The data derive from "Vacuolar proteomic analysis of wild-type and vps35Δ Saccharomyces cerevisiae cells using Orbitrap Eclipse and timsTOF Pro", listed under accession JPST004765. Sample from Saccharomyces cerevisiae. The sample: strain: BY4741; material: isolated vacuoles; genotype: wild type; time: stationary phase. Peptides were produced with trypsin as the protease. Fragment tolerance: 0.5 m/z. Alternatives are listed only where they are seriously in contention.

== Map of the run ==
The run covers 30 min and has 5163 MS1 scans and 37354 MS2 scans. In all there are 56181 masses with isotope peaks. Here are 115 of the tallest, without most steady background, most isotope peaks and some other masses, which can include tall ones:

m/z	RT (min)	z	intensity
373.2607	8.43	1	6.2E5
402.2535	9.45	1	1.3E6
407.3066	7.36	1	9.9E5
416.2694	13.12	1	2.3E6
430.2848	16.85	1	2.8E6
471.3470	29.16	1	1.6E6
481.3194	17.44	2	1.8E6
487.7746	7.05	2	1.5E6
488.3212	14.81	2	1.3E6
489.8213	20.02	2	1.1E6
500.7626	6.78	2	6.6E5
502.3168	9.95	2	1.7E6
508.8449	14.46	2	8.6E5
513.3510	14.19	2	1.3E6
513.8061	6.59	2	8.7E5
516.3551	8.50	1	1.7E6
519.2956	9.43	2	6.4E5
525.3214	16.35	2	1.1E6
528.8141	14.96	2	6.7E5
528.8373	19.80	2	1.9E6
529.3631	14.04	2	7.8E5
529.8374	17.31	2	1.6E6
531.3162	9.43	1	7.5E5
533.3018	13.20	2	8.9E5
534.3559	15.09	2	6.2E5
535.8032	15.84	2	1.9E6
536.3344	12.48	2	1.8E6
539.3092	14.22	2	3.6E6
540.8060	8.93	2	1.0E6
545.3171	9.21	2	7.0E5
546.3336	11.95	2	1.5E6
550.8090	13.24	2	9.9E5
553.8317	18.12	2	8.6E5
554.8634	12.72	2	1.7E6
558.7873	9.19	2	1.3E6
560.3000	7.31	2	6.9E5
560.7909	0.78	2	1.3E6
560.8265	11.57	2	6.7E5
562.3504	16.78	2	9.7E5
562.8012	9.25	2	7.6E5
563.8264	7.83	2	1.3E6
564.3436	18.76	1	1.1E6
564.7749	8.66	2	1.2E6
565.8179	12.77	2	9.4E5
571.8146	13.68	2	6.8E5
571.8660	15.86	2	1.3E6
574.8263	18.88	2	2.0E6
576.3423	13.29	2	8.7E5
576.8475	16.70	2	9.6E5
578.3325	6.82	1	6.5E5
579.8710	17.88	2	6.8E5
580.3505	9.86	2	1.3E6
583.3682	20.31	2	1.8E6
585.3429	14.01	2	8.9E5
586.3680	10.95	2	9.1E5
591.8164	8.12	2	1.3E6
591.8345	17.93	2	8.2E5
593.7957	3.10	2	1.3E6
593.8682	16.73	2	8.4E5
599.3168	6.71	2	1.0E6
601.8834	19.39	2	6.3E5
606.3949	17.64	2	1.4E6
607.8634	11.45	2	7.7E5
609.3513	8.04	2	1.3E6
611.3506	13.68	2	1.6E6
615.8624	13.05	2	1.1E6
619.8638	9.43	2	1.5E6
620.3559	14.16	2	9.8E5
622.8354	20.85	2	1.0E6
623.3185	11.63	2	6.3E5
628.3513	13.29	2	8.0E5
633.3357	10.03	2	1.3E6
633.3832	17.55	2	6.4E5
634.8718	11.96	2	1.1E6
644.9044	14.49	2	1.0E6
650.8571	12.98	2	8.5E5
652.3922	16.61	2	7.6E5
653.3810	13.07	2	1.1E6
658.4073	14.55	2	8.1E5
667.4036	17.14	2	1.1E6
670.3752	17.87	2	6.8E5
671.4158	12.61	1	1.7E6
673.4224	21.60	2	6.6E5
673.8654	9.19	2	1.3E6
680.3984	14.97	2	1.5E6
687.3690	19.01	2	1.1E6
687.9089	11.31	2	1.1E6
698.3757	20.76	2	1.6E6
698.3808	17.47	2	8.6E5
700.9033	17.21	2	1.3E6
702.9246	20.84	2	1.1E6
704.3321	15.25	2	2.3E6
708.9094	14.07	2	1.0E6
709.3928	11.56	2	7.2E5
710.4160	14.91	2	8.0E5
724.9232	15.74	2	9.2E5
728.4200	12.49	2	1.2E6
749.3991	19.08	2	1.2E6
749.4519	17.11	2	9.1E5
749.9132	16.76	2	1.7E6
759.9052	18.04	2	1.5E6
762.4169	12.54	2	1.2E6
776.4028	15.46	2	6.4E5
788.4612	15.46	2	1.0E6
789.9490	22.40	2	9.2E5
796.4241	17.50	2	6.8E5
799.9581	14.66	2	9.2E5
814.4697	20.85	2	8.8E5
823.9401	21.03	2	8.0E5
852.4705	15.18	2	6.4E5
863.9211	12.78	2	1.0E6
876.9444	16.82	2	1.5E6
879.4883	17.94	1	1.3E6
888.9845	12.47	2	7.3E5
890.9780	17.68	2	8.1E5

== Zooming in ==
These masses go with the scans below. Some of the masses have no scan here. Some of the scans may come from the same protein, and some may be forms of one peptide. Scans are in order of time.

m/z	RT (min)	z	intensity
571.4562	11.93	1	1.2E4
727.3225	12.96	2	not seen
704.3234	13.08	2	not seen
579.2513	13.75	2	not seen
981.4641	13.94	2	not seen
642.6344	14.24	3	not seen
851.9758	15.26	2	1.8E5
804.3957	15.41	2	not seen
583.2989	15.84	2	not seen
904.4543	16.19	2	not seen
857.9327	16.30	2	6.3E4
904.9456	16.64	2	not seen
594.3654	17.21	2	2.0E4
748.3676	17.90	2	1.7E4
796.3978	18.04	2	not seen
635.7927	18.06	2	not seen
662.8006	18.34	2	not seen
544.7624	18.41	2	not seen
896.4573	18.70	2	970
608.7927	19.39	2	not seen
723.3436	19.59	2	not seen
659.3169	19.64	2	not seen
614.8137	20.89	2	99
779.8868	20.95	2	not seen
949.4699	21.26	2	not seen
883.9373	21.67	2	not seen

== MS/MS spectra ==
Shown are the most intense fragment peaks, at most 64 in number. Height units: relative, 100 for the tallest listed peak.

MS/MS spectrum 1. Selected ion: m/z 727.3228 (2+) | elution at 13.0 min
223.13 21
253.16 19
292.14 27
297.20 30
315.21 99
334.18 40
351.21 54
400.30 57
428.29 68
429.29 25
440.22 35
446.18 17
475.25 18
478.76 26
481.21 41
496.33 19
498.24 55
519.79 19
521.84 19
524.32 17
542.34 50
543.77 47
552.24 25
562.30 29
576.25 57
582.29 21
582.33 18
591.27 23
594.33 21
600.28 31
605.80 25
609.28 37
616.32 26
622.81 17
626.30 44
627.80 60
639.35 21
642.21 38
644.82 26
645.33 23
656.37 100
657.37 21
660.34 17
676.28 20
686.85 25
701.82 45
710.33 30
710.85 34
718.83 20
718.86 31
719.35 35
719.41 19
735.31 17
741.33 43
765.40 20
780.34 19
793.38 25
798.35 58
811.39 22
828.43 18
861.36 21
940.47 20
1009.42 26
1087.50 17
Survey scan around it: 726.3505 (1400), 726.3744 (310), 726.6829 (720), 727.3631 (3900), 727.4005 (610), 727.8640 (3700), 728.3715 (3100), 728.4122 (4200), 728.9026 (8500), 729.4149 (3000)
Marked peaks: 223.13 -> y2+; 351.21 -> y3+; 498.24 -> y4+; 626.30 -> y5+; 741.33 -> y6+; 798.35 -> y7+; 315.21 -> b3+; 428.29 -> b4+; 542.34 -> b5+; 656.37 -> b6+; 828.43 -> b8+; 780.34 -> y7-H2O+; 1009.42 -> y9-NH3+; 297.20 -> b3-H2O+; 524.32 -> b5-H2O+; 639.35 -> b6-NH3+; 811.39 -> b8-NH3+; 400.30 -> a4+; 429.29 -> b4+ isotope; 657.37 -> b6+ isotope
Peptide: LSNINNGDQM(+15.99)QGF 0.99
Source protein: Ribonuclease T2-like (RNY1, Q02933)

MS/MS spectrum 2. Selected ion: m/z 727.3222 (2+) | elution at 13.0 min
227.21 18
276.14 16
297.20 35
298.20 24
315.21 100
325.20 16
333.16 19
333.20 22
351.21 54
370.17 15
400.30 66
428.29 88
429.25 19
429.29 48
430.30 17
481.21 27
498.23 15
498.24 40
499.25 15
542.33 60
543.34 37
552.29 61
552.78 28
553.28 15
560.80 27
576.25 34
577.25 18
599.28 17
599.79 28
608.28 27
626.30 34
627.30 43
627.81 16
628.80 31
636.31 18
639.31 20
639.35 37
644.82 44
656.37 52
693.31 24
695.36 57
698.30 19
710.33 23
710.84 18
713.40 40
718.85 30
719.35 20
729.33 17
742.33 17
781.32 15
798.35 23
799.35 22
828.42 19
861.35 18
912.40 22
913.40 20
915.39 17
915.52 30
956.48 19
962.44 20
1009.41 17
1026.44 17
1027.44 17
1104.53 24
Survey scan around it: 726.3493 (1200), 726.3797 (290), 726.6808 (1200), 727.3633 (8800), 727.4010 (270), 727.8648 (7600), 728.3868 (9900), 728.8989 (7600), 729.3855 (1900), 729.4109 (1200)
The same precursor as scan 1 and at about the same time. The peaks in common include that scan's b4+, b5+, b6+, b8+, y3+, y4+, y5+ and y7+.
Marked peaks: 351.21 -> y3+; 498.24 -> y4+; 626.30 -> y5+; 798.35 -> y7+; 912.40 -> y8+; 1026.44 -> y9+; 315.21 -> b3+; 428.29 -> b4+; 542.33 -> b5+; 656.37 -> b6+; 713.40 -> b7+; 828.42 -> b8+; 956.48 -> b9+; 333.20 -> y3-H2O+; 481.21 -> y4-NH3+; 608.28 -> y5-H2O+; 781.32 -> y7-NH3+; 1009.41 -> y9-NH3+; 297.20 -> b3-H2O+; 639.35 -> b6-NH3+; 695.36 -> b7-H2O+; 400.30 -> a4+; 429.25 -> b4+ isotope; 499.25 -> y4+ isotope
Peptide: LSNINNGDQM(+15.99)QGF 0.99
Source protein: Ribonuclease T2-like (RNY1, Q02933)

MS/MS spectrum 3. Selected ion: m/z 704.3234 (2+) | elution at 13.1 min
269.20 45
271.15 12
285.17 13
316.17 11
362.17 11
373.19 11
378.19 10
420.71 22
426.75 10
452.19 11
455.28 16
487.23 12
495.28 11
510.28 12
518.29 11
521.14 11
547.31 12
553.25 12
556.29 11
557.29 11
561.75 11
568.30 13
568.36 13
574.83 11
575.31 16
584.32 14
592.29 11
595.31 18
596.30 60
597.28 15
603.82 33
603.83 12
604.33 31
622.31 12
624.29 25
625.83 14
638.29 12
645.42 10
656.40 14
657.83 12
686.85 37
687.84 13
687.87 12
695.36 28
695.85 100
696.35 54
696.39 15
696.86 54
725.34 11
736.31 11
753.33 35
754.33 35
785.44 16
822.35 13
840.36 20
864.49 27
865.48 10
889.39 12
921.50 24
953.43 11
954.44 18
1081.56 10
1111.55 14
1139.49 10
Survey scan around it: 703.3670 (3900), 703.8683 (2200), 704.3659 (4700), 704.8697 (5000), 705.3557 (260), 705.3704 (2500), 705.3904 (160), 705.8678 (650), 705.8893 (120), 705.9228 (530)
Marked peaks: 269.20 -> y2+; 455.28 -> y3+; 568.30 -> y4+; 921.50 -> y7+; 518.29 -> y8++; 603.82 -> y10++; 316.17 -> b3+; 373.19 -> b4+; 487.23 -> b5+; 624.29 -> b6+; 753.33 -> b7+; 840.36 -> b8+; 953.43 -> b9+; 1139.49 -> b10+; 736.31 -> b7-NH3+; 822.35 -> b8-H2O+; 725.34 -> a7+; 1111.55 -> a10+; 695.36 -> p-H2O++
Peptide: SNNGNHESLWIH 0.99
Source protein: Ribonuclease T2-like (RNY1, Q02933)

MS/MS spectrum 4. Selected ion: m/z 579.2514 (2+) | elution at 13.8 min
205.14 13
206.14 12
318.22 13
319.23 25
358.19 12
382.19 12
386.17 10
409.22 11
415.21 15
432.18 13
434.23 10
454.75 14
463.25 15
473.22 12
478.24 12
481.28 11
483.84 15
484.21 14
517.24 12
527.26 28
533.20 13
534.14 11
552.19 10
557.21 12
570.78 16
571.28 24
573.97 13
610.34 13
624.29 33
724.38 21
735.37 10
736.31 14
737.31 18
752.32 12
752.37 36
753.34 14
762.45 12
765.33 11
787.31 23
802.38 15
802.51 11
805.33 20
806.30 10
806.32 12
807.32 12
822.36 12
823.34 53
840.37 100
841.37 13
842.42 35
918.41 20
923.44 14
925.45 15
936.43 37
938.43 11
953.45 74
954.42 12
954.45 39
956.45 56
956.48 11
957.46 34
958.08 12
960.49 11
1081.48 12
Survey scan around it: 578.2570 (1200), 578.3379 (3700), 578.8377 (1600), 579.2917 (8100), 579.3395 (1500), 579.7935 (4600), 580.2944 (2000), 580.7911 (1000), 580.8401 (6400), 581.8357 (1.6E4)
Compared with scan 3, this peptide measures about 250.14 Da lighter. Shared peaks include scan 3's b6+, b8+ and b9+. Moved by the same mass: scan 3's y3+ to 205.14 (y1+ here), y4+ to 318.22 (y2+ here).
Marked peaks: 205.14 -> y1+; 318.22 -> y2+; 842.42 -> y7+; 956.45 -> y8+; 624.29 -> b6+; 840.37 -> b8+; 953.45 -> b9+; 938.43 -> y8-H2O+; 735.37 -> b7-H2O+; 736.31 -> b7-NH3+; 822.36 -> b8-H2O+; 823.34 -> b8-NH3+; 936.43 -> b9-NH3+; 925.45 -> a9+; 841.37 -> b8+ isotope; 954.42 -> b9+ isotope
Peptide: SNNGNHESLW 0.99
Source protein: Ribonuclease T2-like (RNY1, Q02933)

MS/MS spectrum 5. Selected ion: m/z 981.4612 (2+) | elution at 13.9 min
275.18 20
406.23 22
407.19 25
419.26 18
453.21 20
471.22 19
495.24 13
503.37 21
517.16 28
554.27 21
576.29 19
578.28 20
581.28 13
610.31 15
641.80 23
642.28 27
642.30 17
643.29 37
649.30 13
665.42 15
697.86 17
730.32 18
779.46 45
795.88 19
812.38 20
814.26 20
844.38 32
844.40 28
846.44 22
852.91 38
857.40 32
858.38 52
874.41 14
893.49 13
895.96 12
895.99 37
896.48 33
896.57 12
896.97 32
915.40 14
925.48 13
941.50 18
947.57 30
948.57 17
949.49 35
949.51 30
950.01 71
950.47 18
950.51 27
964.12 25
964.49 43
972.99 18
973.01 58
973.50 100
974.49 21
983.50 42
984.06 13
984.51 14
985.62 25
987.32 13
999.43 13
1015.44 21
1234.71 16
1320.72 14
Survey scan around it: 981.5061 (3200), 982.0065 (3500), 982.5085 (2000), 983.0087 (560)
Marked peaks: 665.42 -> y5+; 779.46 -> y6+; 947.57 -> y8+; 1320.72 -> y12+; 895.99 -> y15++; 495.24 -> b4+; 642.28 -> b5+; 857.40 -> b7+; 1015.44 -> b9+; 948.57 -> y8+ isotope
Peptide: NGHWM(+15.99)SQGTPANYELIK 0.99
Source protein: Ribonuclease T2-like (RNY1, Q02933)

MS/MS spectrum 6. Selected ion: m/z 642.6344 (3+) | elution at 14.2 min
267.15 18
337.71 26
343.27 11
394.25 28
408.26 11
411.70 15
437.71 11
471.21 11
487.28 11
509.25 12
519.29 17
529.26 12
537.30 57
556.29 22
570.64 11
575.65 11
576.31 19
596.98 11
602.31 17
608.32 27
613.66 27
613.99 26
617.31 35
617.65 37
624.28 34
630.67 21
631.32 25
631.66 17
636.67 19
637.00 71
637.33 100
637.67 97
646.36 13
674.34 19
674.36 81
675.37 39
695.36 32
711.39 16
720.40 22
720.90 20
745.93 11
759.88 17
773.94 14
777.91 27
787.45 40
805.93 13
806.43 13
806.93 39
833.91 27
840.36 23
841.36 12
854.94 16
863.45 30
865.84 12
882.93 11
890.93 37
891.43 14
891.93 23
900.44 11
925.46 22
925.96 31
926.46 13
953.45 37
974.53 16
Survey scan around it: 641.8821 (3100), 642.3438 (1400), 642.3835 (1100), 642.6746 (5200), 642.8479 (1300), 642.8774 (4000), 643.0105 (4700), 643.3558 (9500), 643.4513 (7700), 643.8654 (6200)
Against scan 3, the neutral mass is about 518.25 Da heavier. The peaks in common include scan 3's b6+, b8+ and b9+. Shifted by that mass: that scan's y2+ to 787.45 (y6+ here).
Marked peaks: 408.26 -> y3+; 537.30 -> y4+; 674.36 -> y5+; 337.71 -> y5++; 787.45 -> y6+; 394.25 -> y6++; 720.40 -> y11++; 805.93 -> y13++; 624.28 -> b6+; 840.36 -> b8+; 953.45 -> b9+; 695.36 -> b12++; 759.88 -> b13++; 519.29 -> y4-H2O+; 411.70 -> b8-H2O++; 487.28 -> b5+ or y7++; 637.00 -> p-H2O+++; 675.37 -> y5+ isotope; 841.36 -> b8+ isotope
Peptide: SNNGNHESLWIHEFNK 0.99
Source protein: Ribonuclease T2-like (RNY1, Q02933)

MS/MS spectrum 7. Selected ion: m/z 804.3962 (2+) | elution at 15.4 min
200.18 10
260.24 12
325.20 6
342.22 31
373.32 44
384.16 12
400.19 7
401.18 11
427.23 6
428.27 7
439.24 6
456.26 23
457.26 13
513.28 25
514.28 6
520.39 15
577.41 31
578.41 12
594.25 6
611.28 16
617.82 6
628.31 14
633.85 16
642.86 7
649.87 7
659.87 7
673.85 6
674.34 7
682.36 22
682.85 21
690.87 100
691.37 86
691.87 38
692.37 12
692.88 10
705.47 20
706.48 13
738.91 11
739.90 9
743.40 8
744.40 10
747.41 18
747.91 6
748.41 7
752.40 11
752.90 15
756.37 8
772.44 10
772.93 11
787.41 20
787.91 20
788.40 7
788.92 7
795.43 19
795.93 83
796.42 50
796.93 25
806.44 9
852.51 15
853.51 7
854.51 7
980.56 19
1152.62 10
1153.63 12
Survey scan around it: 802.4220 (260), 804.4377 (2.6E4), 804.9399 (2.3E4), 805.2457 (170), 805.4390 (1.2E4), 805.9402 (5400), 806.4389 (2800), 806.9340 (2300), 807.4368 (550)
Marked peaks: 260.24 -> y2+; 373.32 -> y3+; 520.39 -> y4+; 577.41 -> y5+; 705.47 -> y6+; 852.51 -> y7+; 427.23 -> y7++; 980.56 -> y8+; 1152.62 -> y10+; 633.85 -> y11++; 690.87 -> y12++; 747.41 -> y13++; 342.22 -> b3+; 456.26 -> b4+; 513.28 -> b5+; 628.31 -> b6+; 756.37 -> b7+; 325.20 -> b3-NH3+; 439.24 -> b4-NH3+; 611.28 -> b6-NH3+; 200.18 -> a2+; 428.27 -> a4+; 795.43 -> p-H2O++; 514.28 -> b5+ isotope; 578.41 -> y5+ isotope; 853.51 -> y7+ isotope
Peptide: NINNGDQM(+15.99)QGFLIK 0.99
Source protein: Ribonuclease T2-like (RNY1, Q02933)

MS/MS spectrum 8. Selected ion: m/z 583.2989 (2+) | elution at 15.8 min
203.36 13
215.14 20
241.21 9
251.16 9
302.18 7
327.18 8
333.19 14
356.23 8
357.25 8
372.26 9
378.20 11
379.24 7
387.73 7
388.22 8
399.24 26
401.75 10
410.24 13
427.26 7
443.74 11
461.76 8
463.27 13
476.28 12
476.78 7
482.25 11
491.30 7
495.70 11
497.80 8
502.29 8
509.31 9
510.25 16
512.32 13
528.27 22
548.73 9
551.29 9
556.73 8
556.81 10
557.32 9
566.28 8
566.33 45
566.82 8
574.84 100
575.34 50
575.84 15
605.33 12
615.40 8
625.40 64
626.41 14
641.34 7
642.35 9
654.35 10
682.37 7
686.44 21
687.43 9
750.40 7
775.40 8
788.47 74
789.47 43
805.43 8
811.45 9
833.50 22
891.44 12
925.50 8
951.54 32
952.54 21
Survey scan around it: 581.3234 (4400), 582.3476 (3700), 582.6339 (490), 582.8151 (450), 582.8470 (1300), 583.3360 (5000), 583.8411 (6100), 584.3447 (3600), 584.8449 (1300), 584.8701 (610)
Marked peaks: 399.24 -> y3+; 512.32 -> y4+; 625.40 -> y5+; 788.47 -> y6+; 951.54 -> y7+; 476.28 -> y7++; 215.14 -> b2+; 378.20 -> b3+; 654.35 -> b5+; 750.40 -> b6-NH3+; 626.41 -> y5+ isotope; 789.47 -> y6+ isotope; 952.54 -> y7+ isotope
Peptide: DVYYLLHDK 0.99
Source protein: Ribonuclease T2-like (RNY1, Q02933)

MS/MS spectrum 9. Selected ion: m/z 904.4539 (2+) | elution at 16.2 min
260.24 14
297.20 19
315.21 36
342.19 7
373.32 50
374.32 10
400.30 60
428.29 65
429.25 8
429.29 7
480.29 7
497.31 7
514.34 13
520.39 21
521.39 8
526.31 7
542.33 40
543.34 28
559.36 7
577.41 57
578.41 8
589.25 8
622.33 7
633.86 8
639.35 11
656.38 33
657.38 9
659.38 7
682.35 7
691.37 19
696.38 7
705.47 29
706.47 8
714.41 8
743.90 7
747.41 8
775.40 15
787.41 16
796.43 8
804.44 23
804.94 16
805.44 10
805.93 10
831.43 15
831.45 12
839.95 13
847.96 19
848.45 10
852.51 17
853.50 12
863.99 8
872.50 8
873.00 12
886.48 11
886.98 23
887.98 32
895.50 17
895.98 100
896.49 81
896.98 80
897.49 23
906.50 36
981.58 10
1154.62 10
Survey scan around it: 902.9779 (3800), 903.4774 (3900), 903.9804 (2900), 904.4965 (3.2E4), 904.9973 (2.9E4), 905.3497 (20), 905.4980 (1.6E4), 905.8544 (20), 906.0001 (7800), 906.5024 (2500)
Compared with scan 7, the neutral mass is about 200.12 Da heavier. The peaks in common include scan 7's y2+, y3+, y4+, y5+, y6+, y7+, y11++ and y13++. Moved by the same mass: scan 7's b3+ to 542.33 (b5+ here), b4+ to 656.38 (b6+ here).
Marked peaks: 260.24 -> y2+; 373.32 -> y3+; 520.39 -> y4+; 577.41 -> y5+; 705.47 -> y6+; 852.51 -> y7+; 633.86 -> y11++; 747.41 -> y13++; 804.44 -> y14++; 847.96 -> y15++; 315.21 -> b3+; 428.29 -> b4+; 542.33 -> b5+; 656.38 -> b6+; 559.36 -> y5-H2O+; 297.20 -> b3-H2O+; 639.35 -> b6-NH3+; 696.38 -> b7-NH3+; 400.30 -> a4+; 514.34 -> a5+; 895.50 -> p-H2O++; 374.32 -> y3+ isotope; 429.25 -> b4+ isotope; 521.39 -> y4+ isotope; 578.41 -> y5+ isotope; 657.38 -> b6+ isotope; 706.47 -> y6+ isotope
Peptide: LSNINNGDQM(+15.99)QGFLIK 0.99
Source protein: Ribonuclease T2-like (RNY1, Q02933)

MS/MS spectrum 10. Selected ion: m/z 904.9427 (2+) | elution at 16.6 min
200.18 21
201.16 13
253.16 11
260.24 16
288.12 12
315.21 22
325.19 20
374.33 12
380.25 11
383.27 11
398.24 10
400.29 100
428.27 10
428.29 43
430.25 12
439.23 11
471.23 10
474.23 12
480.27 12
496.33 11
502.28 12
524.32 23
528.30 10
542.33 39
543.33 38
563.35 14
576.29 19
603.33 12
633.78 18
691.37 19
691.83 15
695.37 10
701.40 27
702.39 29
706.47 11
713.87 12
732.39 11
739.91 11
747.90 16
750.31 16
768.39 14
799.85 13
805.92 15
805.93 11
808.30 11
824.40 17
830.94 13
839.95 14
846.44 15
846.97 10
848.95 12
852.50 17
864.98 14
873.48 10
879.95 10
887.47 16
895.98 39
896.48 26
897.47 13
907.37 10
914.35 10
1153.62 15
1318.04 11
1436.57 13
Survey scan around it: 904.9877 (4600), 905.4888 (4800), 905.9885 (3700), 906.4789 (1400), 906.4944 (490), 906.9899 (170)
Marked peaks: 260.24 -> y2+; 706.47 -> y6+; 1153.62 -> y10+; 691.37 -> y12++; 747.90 -> y13++; 201.16 -> b2+; 315.21 -> b3+; 428.29 -> b4+; 542.33 -> b5+; 1436.57 -> b13+; 502.28 -> y4-H2O+; 524.32 -> b5-H2O+; 695.37 -> b7-H2O+; 400.29 -> a4+; 895.98 -> p-H2O++
Peptide: LSNINNGDQM(+15.99)Q(+0.98)GFLIK 0.10; else LSNINNGDQ(+0.98)M(+15.99)QGFLIK 0.10; else LSNINN(+0.98)GDQM(+15.99)QGFLIK 0.05
Source protein: Ribonuclease T2-like (RNY1, Q02933), if the peptide is right

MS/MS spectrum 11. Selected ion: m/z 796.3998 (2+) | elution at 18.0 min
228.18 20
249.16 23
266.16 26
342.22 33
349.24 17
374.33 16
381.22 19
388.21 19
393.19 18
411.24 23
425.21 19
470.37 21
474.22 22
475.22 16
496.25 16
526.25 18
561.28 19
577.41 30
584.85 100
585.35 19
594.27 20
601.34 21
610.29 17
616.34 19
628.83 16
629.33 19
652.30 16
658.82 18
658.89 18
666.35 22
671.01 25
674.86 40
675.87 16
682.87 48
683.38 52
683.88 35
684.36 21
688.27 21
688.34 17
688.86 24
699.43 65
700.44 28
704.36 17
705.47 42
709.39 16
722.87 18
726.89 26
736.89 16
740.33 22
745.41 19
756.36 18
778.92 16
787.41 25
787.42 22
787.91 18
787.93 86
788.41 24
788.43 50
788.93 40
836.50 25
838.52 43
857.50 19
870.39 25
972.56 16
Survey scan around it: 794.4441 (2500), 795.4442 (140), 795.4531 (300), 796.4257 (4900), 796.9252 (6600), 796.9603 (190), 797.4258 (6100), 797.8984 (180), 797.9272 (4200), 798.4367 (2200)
Compared with scan 7, the neutral mass is about 15.99 Da lighter. Shared peaks include scan 7's b3+, b7+, y5+ and y6+. Moved by the same mass, divided by the ion's charge: scan 7's y7+ to 836.50, y12++ to 682.87.
Marked peaks: 577.41 -> y5+; 705.47 -> y6+; 836.50 -> y7+; 682.87 -> y12++; 228.18 -> b2+; 342.22 -> b3+; 756.36 -> b7+; 496.25 -> b5-NH3+; 610.29 -> b6-H2O+; 870.39 -> b8-NH3+; 787.41 -> p-H2O++
Peptide: NINNGDQMQGFLIK 0.50
Source protein: Ribonuclease T2-like (RNY1, Q02933), if the peptide is right

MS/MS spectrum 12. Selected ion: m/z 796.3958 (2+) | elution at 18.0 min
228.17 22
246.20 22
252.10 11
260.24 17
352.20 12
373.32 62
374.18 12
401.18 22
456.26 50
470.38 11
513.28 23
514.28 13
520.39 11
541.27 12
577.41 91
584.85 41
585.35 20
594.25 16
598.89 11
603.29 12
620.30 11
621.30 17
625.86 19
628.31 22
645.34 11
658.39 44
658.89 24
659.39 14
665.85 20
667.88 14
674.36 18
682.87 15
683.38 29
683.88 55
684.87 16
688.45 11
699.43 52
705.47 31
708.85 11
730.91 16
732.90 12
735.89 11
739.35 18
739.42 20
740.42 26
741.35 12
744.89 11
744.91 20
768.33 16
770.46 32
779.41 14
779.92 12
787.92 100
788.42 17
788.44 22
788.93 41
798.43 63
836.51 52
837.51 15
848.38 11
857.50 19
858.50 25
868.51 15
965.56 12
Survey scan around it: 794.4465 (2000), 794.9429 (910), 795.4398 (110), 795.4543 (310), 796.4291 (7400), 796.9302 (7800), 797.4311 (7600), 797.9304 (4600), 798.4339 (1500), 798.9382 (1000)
Relative to scan 7, this peptide measures about 16.00 Da lighter. The peaks in common include scan 7's b4+, b5+, b6+, y2+, y3+, y4+, y5+ and y6+. Moved by the same mass, divided by the ion's charge: scan 7's y7+ to 836.51, y11++ to 625.86, y12++ to 682.87.
Marked peaks: 260.24 -> y2+; 373.32 -> y3+; 520.39 -> y4+; 577.41 -> y5+; 705.47 -> y6+; 836.51 -> y7+; 625.86 -> y11++; 682.87 -> y12++; 228.17 -> b2+; 456.26 -> b4+; 513.28 -> b5+; 628.31 -> b6+; 688.45 -> y6-NH3+; 739.35 -> b7-NH3+ or y13++; 374.18 -> y3+ isotope; 837.51 -> y7+ isotope
Peptide: NINNGDQMQGFLIK 0.99
Source protein: Ribonuclease T2-like (RNY1, Q02933)

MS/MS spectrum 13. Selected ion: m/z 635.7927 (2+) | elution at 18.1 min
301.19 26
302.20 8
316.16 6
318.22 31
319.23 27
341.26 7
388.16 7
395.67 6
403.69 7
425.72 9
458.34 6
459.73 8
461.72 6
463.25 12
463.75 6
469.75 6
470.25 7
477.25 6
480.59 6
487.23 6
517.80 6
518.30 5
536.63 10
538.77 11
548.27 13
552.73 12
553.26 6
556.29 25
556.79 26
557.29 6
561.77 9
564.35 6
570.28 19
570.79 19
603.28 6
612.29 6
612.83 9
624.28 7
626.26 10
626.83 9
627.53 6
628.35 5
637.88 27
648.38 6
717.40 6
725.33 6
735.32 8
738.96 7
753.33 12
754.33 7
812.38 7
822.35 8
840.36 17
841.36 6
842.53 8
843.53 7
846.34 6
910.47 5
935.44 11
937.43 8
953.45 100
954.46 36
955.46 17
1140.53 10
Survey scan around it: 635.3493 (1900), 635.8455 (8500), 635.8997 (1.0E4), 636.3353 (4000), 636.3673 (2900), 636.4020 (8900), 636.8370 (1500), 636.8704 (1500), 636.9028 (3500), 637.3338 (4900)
Compared with scan 4, this peptide measures about 113.08 Da heavier. Recurring here: that scan's b6+, b8+ and b9+. Shifted by that mass: that scan's y1+ to 318.22 (y2+ here), y7+ to 955.46 (y8+ here).
Marked peaks: 318.22 -> y2+; 518.30 -> y4+; 955.46 -> y8+; 316.16 -> b3+; 487.23 -> b5+; 624.28 -> b6+; 753.33 -> b7+; 840.36 -> b8+; 953.45 -> b9+; 570.28 -> b10++; 301.19 -> y2-NH3+; 937.43 -> y8-H2O+; 470.25 -> b5-NH3+; 735.32 -> b7-H2O+; 822.35 -> b8-H2O+; 935.44 -> b9-H2O+; 725.33 -> a7+; 812.38 -> a8+; 626.83 -> p-H2O++; 754.33 -> b7+ isotope; 841.36 -> b8+ isotope; 954.46 -> b9+ isotope
Peptide: SNNGNHESLWI 0.99
Source protein: Ribonuclease T2-like (RNY1, Q02933)

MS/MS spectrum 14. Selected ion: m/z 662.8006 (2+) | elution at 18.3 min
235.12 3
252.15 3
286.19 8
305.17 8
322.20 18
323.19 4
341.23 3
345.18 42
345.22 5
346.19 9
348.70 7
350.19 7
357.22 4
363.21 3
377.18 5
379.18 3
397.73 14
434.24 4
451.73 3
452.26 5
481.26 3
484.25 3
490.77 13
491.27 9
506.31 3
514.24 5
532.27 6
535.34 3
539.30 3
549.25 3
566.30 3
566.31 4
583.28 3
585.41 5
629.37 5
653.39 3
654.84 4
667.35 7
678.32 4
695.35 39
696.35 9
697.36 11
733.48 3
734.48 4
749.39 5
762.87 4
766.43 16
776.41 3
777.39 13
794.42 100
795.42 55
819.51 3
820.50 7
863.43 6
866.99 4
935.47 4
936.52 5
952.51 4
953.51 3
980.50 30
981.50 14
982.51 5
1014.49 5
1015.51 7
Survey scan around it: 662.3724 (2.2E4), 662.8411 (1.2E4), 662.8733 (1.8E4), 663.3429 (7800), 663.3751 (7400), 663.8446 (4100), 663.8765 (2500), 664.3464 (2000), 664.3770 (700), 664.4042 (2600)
Marked peaks: 345.18 -> y2+; 252.15 -> b2+; 452.26 -> b4+; 566.31 -> b5+; 695.35 -> b6+; 794.42 -> b7+; 397.73 -> b7++; 980.50 -> b8+; 490.77 -> b8++; 235.12 -> b2-NH3+; 322.20 -> b3-NH3+; 434.24 -> b4-H2O+; 549.25 -> b5-NH3+; 678.32 -> b6-NH3+; 776.41 -> b7-H2O+; 777.39 -> b7-NH3+; 766.43 -> a7+; 696.35 -> b6+ isotope; 795.42 -> b7+ isotope; 981.50 -> b8+ isotope
Peptide: HNSLNEVWYY 0.99
Source protein: Ribonuclease T2-like (RNY1, Q02933)

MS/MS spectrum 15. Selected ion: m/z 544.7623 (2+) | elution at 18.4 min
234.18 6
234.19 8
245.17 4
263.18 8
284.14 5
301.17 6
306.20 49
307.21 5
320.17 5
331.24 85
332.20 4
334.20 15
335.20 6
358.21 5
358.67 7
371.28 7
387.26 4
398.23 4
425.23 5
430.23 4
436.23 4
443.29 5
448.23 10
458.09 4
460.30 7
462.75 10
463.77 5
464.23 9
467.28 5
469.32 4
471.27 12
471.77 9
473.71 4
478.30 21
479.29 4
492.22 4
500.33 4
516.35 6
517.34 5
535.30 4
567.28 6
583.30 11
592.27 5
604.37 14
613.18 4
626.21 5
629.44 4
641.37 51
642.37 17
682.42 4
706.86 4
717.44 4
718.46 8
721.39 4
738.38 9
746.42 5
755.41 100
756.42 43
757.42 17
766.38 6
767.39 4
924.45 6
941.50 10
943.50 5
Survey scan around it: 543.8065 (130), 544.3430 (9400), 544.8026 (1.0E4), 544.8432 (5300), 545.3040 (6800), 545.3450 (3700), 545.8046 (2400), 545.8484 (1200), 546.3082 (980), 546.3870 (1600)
Marked peaks: 234.19 -> y2+; 331.24 -> y3+; 478.30 -> y4+; 641.37 -> y5+; 755.41 -> y6+; 941.50 -> y7+; 471.27 -> y7++; 334.20 -> b2+; 448.23 -> b3+; 460.30 -> y4-H2O+; 738.38 -> y6-NH3+; 430.23 -> b3-H2O+; 306.20 -> a2+; 583.30 -> a4+; 479.29 -> y4+ isotope; 642.37 -> y5+ isotope; 756.42 -> y6+ isotope
Peptide: FWNYFPSK 0.99
Source protein: Ribonuclease T2-like (RNY1, Q02933)

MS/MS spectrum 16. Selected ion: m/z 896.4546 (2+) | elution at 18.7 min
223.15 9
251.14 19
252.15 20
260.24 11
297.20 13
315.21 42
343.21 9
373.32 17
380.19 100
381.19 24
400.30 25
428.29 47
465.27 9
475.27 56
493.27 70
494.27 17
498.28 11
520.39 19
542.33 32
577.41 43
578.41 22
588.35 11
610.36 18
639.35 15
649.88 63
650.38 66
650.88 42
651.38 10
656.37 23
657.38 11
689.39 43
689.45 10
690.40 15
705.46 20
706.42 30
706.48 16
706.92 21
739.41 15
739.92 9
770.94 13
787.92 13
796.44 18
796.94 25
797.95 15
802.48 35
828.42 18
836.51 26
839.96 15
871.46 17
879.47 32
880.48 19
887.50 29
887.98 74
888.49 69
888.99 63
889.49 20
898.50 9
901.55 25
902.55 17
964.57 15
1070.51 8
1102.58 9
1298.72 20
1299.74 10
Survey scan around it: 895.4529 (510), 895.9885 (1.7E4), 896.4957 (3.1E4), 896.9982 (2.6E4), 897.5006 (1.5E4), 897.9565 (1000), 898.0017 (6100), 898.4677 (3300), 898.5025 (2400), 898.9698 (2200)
Relative to scan 9, this peptide measures about 16.00 Da lighter. Recurring here: that scan's b4+, b5+, b6+, y2+, y3+, y4+, y5+ and y6+. Moved by the same mass, divided by the ion's charge: scan 9's y7+ to 836.51, y13++ to 739.41, y14++ to 796.44, y15++ to 839.96.
Marked peaks: 260.24 -> y2+; 373.32 -> y3+; 520.39 -> y4+; 577.41 -> y5+; 705.46 -> y6+; 836.51 -> y7+; 964.57 -> y8+; 739.41 -> y13++; 796.44 -> y14++; 839.96 -> y15++; 315.21 -> b3+; 428.29 -> b4+; 542.33 -> b5+; 656.37 -> b6+; 828.42 -> b8+; 297.20 -> b3-H2O+; 639.35 -> b6-NH3+; 1070.51 -> b10-NH3+; 400.30 -> a4+; 887.50 -> p-H2O++; 578.41 -> y5+ isotope; 657.38 -> b6+ isotope
Peptide: LSNINNGDQMQGFLIK 0.99
Source protein: Ribonuclease T2-like (RNY1, Q02933)

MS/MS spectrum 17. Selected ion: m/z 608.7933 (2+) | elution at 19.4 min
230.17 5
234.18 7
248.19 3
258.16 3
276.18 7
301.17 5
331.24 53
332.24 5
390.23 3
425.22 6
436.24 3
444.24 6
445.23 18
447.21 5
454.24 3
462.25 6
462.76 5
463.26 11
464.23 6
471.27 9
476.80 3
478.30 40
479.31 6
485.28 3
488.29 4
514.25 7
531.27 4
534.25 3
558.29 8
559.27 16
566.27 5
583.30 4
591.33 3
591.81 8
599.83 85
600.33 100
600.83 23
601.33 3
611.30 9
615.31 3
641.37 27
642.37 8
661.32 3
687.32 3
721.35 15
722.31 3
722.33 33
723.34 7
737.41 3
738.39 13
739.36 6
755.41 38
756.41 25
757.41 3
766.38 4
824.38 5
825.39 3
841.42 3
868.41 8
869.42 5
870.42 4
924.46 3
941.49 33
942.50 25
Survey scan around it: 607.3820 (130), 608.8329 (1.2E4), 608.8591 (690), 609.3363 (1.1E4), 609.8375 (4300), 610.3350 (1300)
Against scan 15, this peptide measures about 128.06 Da heavier. Recurring here: scan 15's y2+, y3+, y4+, y5+, y6+, y7+ and y7++. Shifted by that mass: scan 15's b2+ to 462.25 (b3+ here).
Marked peaks: 234.18 -> y2+; 331.24 -> y3+; 478.30 -> y4+; 641.37 -> y5+; 755.41 -> y6+; 941.49 -> y7+; 471.27 -> y7++; 276.18 -> b2+; 462.25 -> b3+; 739.36 -> b5+; 737.41 -> y6-H2O+; 738.39 -> y6-NH3+; 924.46 -> y7-NH3+; 258.16 -> b2-H2O+; 444.24 -> b3-H2O+; 445.23 -> b3-NH3+; 558.29 -> b4-H2O+; 559.27 -> b4-NH3+; 721.35 -> b5-H2O+; 722.33 -> b5-NH3+; 868.41 -> b6-H2O+; 248.19 -> a2+; 599.83 -> p-H2O++; 479.31 -> y4+ isotope; 642.37 -> y5+ isotope; 723.34 -> b5-NH3+ isotope; 942.50 -> y7+ isotope
Peptide: QFWNYFPSK 0.99
Source protein: Ribonuclease T2-like (RNY1, Q02933)

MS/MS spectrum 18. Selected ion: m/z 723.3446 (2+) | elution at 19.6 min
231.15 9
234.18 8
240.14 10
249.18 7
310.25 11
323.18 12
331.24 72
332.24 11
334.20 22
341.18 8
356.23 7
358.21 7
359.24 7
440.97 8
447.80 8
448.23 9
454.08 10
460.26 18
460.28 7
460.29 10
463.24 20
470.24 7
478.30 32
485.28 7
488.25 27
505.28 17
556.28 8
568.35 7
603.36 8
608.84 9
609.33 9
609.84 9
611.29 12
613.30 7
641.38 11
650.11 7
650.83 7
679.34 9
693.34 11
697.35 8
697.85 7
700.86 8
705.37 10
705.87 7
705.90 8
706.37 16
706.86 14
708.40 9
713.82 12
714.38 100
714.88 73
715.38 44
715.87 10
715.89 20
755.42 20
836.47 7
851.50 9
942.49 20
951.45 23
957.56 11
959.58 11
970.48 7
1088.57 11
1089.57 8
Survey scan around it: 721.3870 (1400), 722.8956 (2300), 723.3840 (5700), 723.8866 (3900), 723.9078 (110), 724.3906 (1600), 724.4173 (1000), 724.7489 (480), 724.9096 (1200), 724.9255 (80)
Compared with scan 17, the neutral mass is about 229.10 Da heavier. The peaks in common include scan 17's y2+, y3+, y4+, y5+ and y6+. Moved by the same mass: scan 17's b2+ to 505.28 (b4+ here).
Marked peaks: 234.18 -> y2+; 331.24 -> y3+; 478.30 -> y4+; 641.38 -> y5+; 755.42 -> y6+; 1088.57 -> y8+; 608.84 -> y9++; 358.21 -> b3+; 505.28 -> b4+; 460.26 -> y4-H2O+; 341.18 -> b3-NH3+; 488.25 -> b4-NH3+; 951.45 -> b7-NH3+; 714.38 -> p-H2O++; 1089.57 -> y8+ isotope
Peptide: QTQFWNYFPSK 0.99
Source protein: Ribonuclease T2-like (RNY1, Q02933)

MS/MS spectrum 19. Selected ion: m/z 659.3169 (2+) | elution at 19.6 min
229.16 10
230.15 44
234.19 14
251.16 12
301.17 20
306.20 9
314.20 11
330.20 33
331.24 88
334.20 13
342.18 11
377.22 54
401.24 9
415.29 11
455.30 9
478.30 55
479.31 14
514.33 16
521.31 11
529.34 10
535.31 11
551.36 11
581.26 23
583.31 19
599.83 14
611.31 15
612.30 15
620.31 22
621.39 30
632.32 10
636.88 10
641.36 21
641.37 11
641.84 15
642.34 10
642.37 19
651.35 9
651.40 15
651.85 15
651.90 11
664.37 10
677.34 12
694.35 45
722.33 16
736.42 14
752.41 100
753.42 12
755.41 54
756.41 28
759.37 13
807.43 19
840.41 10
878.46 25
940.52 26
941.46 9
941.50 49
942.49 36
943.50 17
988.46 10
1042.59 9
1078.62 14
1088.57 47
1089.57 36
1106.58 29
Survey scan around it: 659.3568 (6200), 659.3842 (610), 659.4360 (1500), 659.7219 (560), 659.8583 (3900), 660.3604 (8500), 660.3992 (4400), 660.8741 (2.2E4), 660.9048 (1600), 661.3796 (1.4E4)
Relative to scan 17, this peptide measures about 101.05 Da heavier. The peaks in common include that scan's y2+, y3+, y4+, y5+, y6+ and y7+. Moved by the same mass: that scan's b2+ to 377.22 (b3+ here), b5+ to 840.41 (b6+ here).
Marked peaks: 234.19 -> y2+; 331.24 -> y3+; 478.30 -> y4+; 641.36 -> y5+; 755.41 -> y6+; 941.50 -> y7+; 1088.57 -> y8+; 230.15 -> b2+; 377.22 -> b3+; 677.34 -> b5+; 840.41 -> b6+; 314.20 -> y3-NH3+; 535.31 -> a4+; 479.31 -> y4+ isotope; 756.41 -> y6+ isotope; 942.49 -> y7+ isotope; 1089.57 -> y8+ isotope
Peptide: TQFWNYFPSK 0.99
Source protein: Ribonuclease T2-like (RNY1, Q02933)

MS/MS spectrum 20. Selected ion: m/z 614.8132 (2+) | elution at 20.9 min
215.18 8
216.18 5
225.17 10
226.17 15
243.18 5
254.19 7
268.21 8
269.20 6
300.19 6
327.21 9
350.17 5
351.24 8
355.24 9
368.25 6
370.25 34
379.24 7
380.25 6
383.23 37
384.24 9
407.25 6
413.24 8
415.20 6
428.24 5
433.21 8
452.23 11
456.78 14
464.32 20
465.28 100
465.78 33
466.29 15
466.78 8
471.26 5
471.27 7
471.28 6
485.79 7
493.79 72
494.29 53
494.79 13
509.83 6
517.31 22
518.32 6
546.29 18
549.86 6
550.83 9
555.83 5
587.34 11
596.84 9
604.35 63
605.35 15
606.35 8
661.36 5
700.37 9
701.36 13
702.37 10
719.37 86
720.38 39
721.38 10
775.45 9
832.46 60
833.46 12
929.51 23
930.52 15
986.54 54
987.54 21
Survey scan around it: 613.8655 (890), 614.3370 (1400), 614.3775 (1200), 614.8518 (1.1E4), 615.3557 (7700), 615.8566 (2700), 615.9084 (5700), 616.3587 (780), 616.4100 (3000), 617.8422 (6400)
Marked peaks: 269.20 -> y2+; 370.25 -> y3+; 517.31 -> y4+; 604.35 -> y5+; 719.37 -> y6+; 832.46 -> y7+; 929.51 -> y8+; 465.28 -> y8++; 986.54 -> y9+; 493.79 -> y9++; 243.18 -> b2+; 300.19 -> b3+; 701.36 -> y6-H2O+; 225.17 -> b2-H2O+; 226.17 -> b2-NH3+; 379.24 -> b4-H2O+; 215.18 -> a2+; 518.32 -> y4+ isotope; 605.35 -> y5+ isotope; 720.38 -> y6+ isotope; 833.46 -> y7+ isotope; 930.52 -> y8+ isotope; 987.54 -> y9+ isotope
Peptide: ELGPLDSFTIH 0.99
Source protein: Ribonuclease T2-like (RNY1, Q02933)

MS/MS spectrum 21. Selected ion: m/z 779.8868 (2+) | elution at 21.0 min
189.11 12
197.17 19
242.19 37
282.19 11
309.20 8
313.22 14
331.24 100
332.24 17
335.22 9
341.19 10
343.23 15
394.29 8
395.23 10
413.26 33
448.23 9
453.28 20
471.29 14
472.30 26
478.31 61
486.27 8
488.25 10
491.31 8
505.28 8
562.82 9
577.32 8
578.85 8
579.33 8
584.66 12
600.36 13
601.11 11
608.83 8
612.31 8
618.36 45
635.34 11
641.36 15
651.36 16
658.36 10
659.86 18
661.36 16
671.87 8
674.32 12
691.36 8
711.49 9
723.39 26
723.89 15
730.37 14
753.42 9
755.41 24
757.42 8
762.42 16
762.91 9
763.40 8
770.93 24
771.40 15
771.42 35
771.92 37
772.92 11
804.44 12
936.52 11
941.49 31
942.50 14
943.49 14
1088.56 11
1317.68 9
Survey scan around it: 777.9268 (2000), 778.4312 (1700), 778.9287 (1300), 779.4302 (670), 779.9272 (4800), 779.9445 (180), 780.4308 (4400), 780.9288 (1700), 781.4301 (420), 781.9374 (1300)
Against scan 18, the neutral mass is about 113.08 Da heavier. The peaks in common include that scan's y3+, y4+, y5+, y6+, y8+ and y9++. Moved by the same mass: scan 18's b3+ to 471.29 (b4+ here), b4+ to 618.36 (b5+ here).
Marked peaks: 331.24 -> y3+; 478.31 -> y4+; 641.36 -> y5+; 755.41 -> y6+; 941.49 -> y7+; 1088.56 -> y8+; 608.83 -> y9++; 1317.68 -> y10+; 723.39 -> y11++; 242.19 -> b2+; 343.23 -> b3+; 471.29 -> b4+; 618.36 -> b5+; 804.44 -> b6+; 313.22 -> y3-H2O+; 453.28 -> b4-H2O+; 600.36 -> b5-H2O+; 770.93 -> p-H2O++; 942.50 -> y7+ isotope
Peptide: LQTQFWNYFPSK 0.99
Source protein: Ribonuclease T2-like (RNY1, Q02933)

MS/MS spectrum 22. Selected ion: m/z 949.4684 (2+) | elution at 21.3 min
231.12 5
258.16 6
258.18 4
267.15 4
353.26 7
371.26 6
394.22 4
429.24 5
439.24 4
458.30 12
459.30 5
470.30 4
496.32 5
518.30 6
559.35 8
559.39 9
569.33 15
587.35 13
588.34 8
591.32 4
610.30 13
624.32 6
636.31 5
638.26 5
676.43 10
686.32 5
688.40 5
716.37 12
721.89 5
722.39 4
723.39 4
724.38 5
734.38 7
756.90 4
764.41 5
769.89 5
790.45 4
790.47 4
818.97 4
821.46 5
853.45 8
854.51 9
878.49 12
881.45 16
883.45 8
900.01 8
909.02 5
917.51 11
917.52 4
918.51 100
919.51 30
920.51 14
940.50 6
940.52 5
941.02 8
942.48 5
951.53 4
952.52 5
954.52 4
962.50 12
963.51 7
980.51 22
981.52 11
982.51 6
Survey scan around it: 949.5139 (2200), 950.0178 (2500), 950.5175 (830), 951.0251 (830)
Marked peaks: 559.39 -> y5+; 821.46 -> y7+; 918.51 -> y8+; 764.41 -> y13++; 258.16 -> b3+; 371.26 -> b4+; 458.30 -> b5+; 587.35 -> b6+; 734.38 -> b7+; 881.45 -> b8+; 980.51 -> b9+; 353.26 -> b4-H2O+; 569.33 -> b6-H2O+; 716.37 -> b7-H2O+; 962.50 -> b9-H2O+; 853.45 -> a8+; 952.52 -> a9+; 940.50 -> p-H2O++; 459.30 -> b5+ isotope; 919.51 -> y8+ isotope; 963.51 -> b9-H2O+ isotope; 981.52 -> b9+ isotope
Peptide: GSLLSEM(+15.99)FVPM(+15.99)DSLAIR 0.99
Source protein: Ribonuclease T2-like (RNY1, Q02933)

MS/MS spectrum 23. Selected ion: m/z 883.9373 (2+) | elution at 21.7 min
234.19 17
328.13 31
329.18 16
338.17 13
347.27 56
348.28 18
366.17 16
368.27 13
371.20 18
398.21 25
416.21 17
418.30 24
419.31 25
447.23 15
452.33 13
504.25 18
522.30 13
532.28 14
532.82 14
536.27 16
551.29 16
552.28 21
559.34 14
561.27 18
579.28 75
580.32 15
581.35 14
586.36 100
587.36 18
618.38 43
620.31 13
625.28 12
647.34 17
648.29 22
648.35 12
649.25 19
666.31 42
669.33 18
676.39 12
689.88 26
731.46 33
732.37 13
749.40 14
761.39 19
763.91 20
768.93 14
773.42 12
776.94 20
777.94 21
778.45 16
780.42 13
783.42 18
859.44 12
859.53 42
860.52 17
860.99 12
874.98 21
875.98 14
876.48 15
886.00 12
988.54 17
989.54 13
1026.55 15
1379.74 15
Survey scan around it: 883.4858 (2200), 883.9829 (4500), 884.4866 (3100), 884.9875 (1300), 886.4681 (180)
Marked peaks: 234.19 -> y2+; 347.27 -> y3+; 418.30 -> y4+; 618.38 -> y6+; 731.46 -> y7+; 859.53 -> y8+; 988.54 -> y9+; 676.39 -> y12++; 776.94 -> y14++; 329.18 -> b3+; 416.21 -> b4+; 579.28 -> b5+; 666.31 -> b6+; 398.21 -> b4-H2O+; 561.27 -> b5-H2O+; 648.29 -> b6-H2O+; 761.39 -> b7-H2O+; 551.29 -> a5+; 874.98 -> p-H2O++; 580.32 -> b5+ isotope; 732.37 -> y7+ isotope; 860.52 -> y8+ isotope; 989.54 -> y9+ isotope
Peptide: VDNSYSLEQIEAALSK 0.90
Source protein: Ribonuclease T2-like (RNY1, Q02933)

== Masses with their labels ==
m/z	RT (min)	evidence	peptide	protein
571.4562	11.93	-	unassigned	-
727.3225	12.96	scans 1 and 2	LSNINNGDQM(+15.99)QGF	RNY1
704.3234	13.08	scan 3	SNNGNHESLWIH	RNY1
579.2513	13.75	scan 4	SNNGNHESLW	RNY1
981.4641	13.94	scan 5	NGHWM(+15.99)SQGTPANYELIK	RNY1
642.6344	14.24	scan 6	SNNGNHESLWIHEFNK	RNY1
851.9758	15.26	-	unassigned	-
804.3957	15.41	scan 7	NINNGDQM(+15.99)QGFLIK	RNY1
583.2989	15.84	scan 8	DVYYLLHDK	RNY1
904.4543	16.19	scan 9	LSNINNGDQM(+15.99)QGFLIK	RNY1
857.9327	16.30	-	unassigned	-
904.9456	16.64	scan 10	LSNINNGDQM(+15.99)Q(+0.98)GFLIK (only a guess)	RNY1, if the peptide is right
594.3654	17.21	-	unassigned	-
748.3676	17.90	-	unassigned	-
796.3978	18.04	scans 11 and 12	NINNGDQMQGFLIK	RNY1
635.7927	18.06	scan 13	SNNGNHESLWI	RNY1
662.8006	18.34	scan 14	HNSLNEVWYY	RNY1
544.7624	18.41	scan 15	FWNYFPSK	RNY1
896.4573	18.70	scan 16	LSNINNGDQMQGFLIK	RNY1
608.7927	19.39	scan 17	QFWNYFPSK	RNY1
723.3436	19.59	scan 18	QTQFWNYFPSK	RNY1
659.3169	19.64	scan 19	TQFWNYFPSK	RNY1
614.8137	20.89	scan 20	ELGPLDSFTIH	RNY1
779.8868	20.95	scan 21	LQTQFWNYFPSK	RNY1
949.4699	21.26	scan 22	GSLLSEM(+15.99)FVPM(+15.99)DSLAIR	RNY1
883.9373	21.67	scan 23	VDNSYSLEQIEAALSK	RNY1

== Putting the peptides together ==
- Scans 1, 2, 3, 4, 5, 6, 7, 8, 9, 12, 13, 14, 15, 16, 17, 18, 19, 20, 21, 22 and 23: 18 peptides of Ribonuclease T2-like (RNY1, Q02933). These scans cover residues 55-66, 77-87, 110-118, 144-159, 215-230, 244-253, 258-274 and 309-341 of its 434 residues. Scans 10 and 11 may belong here too.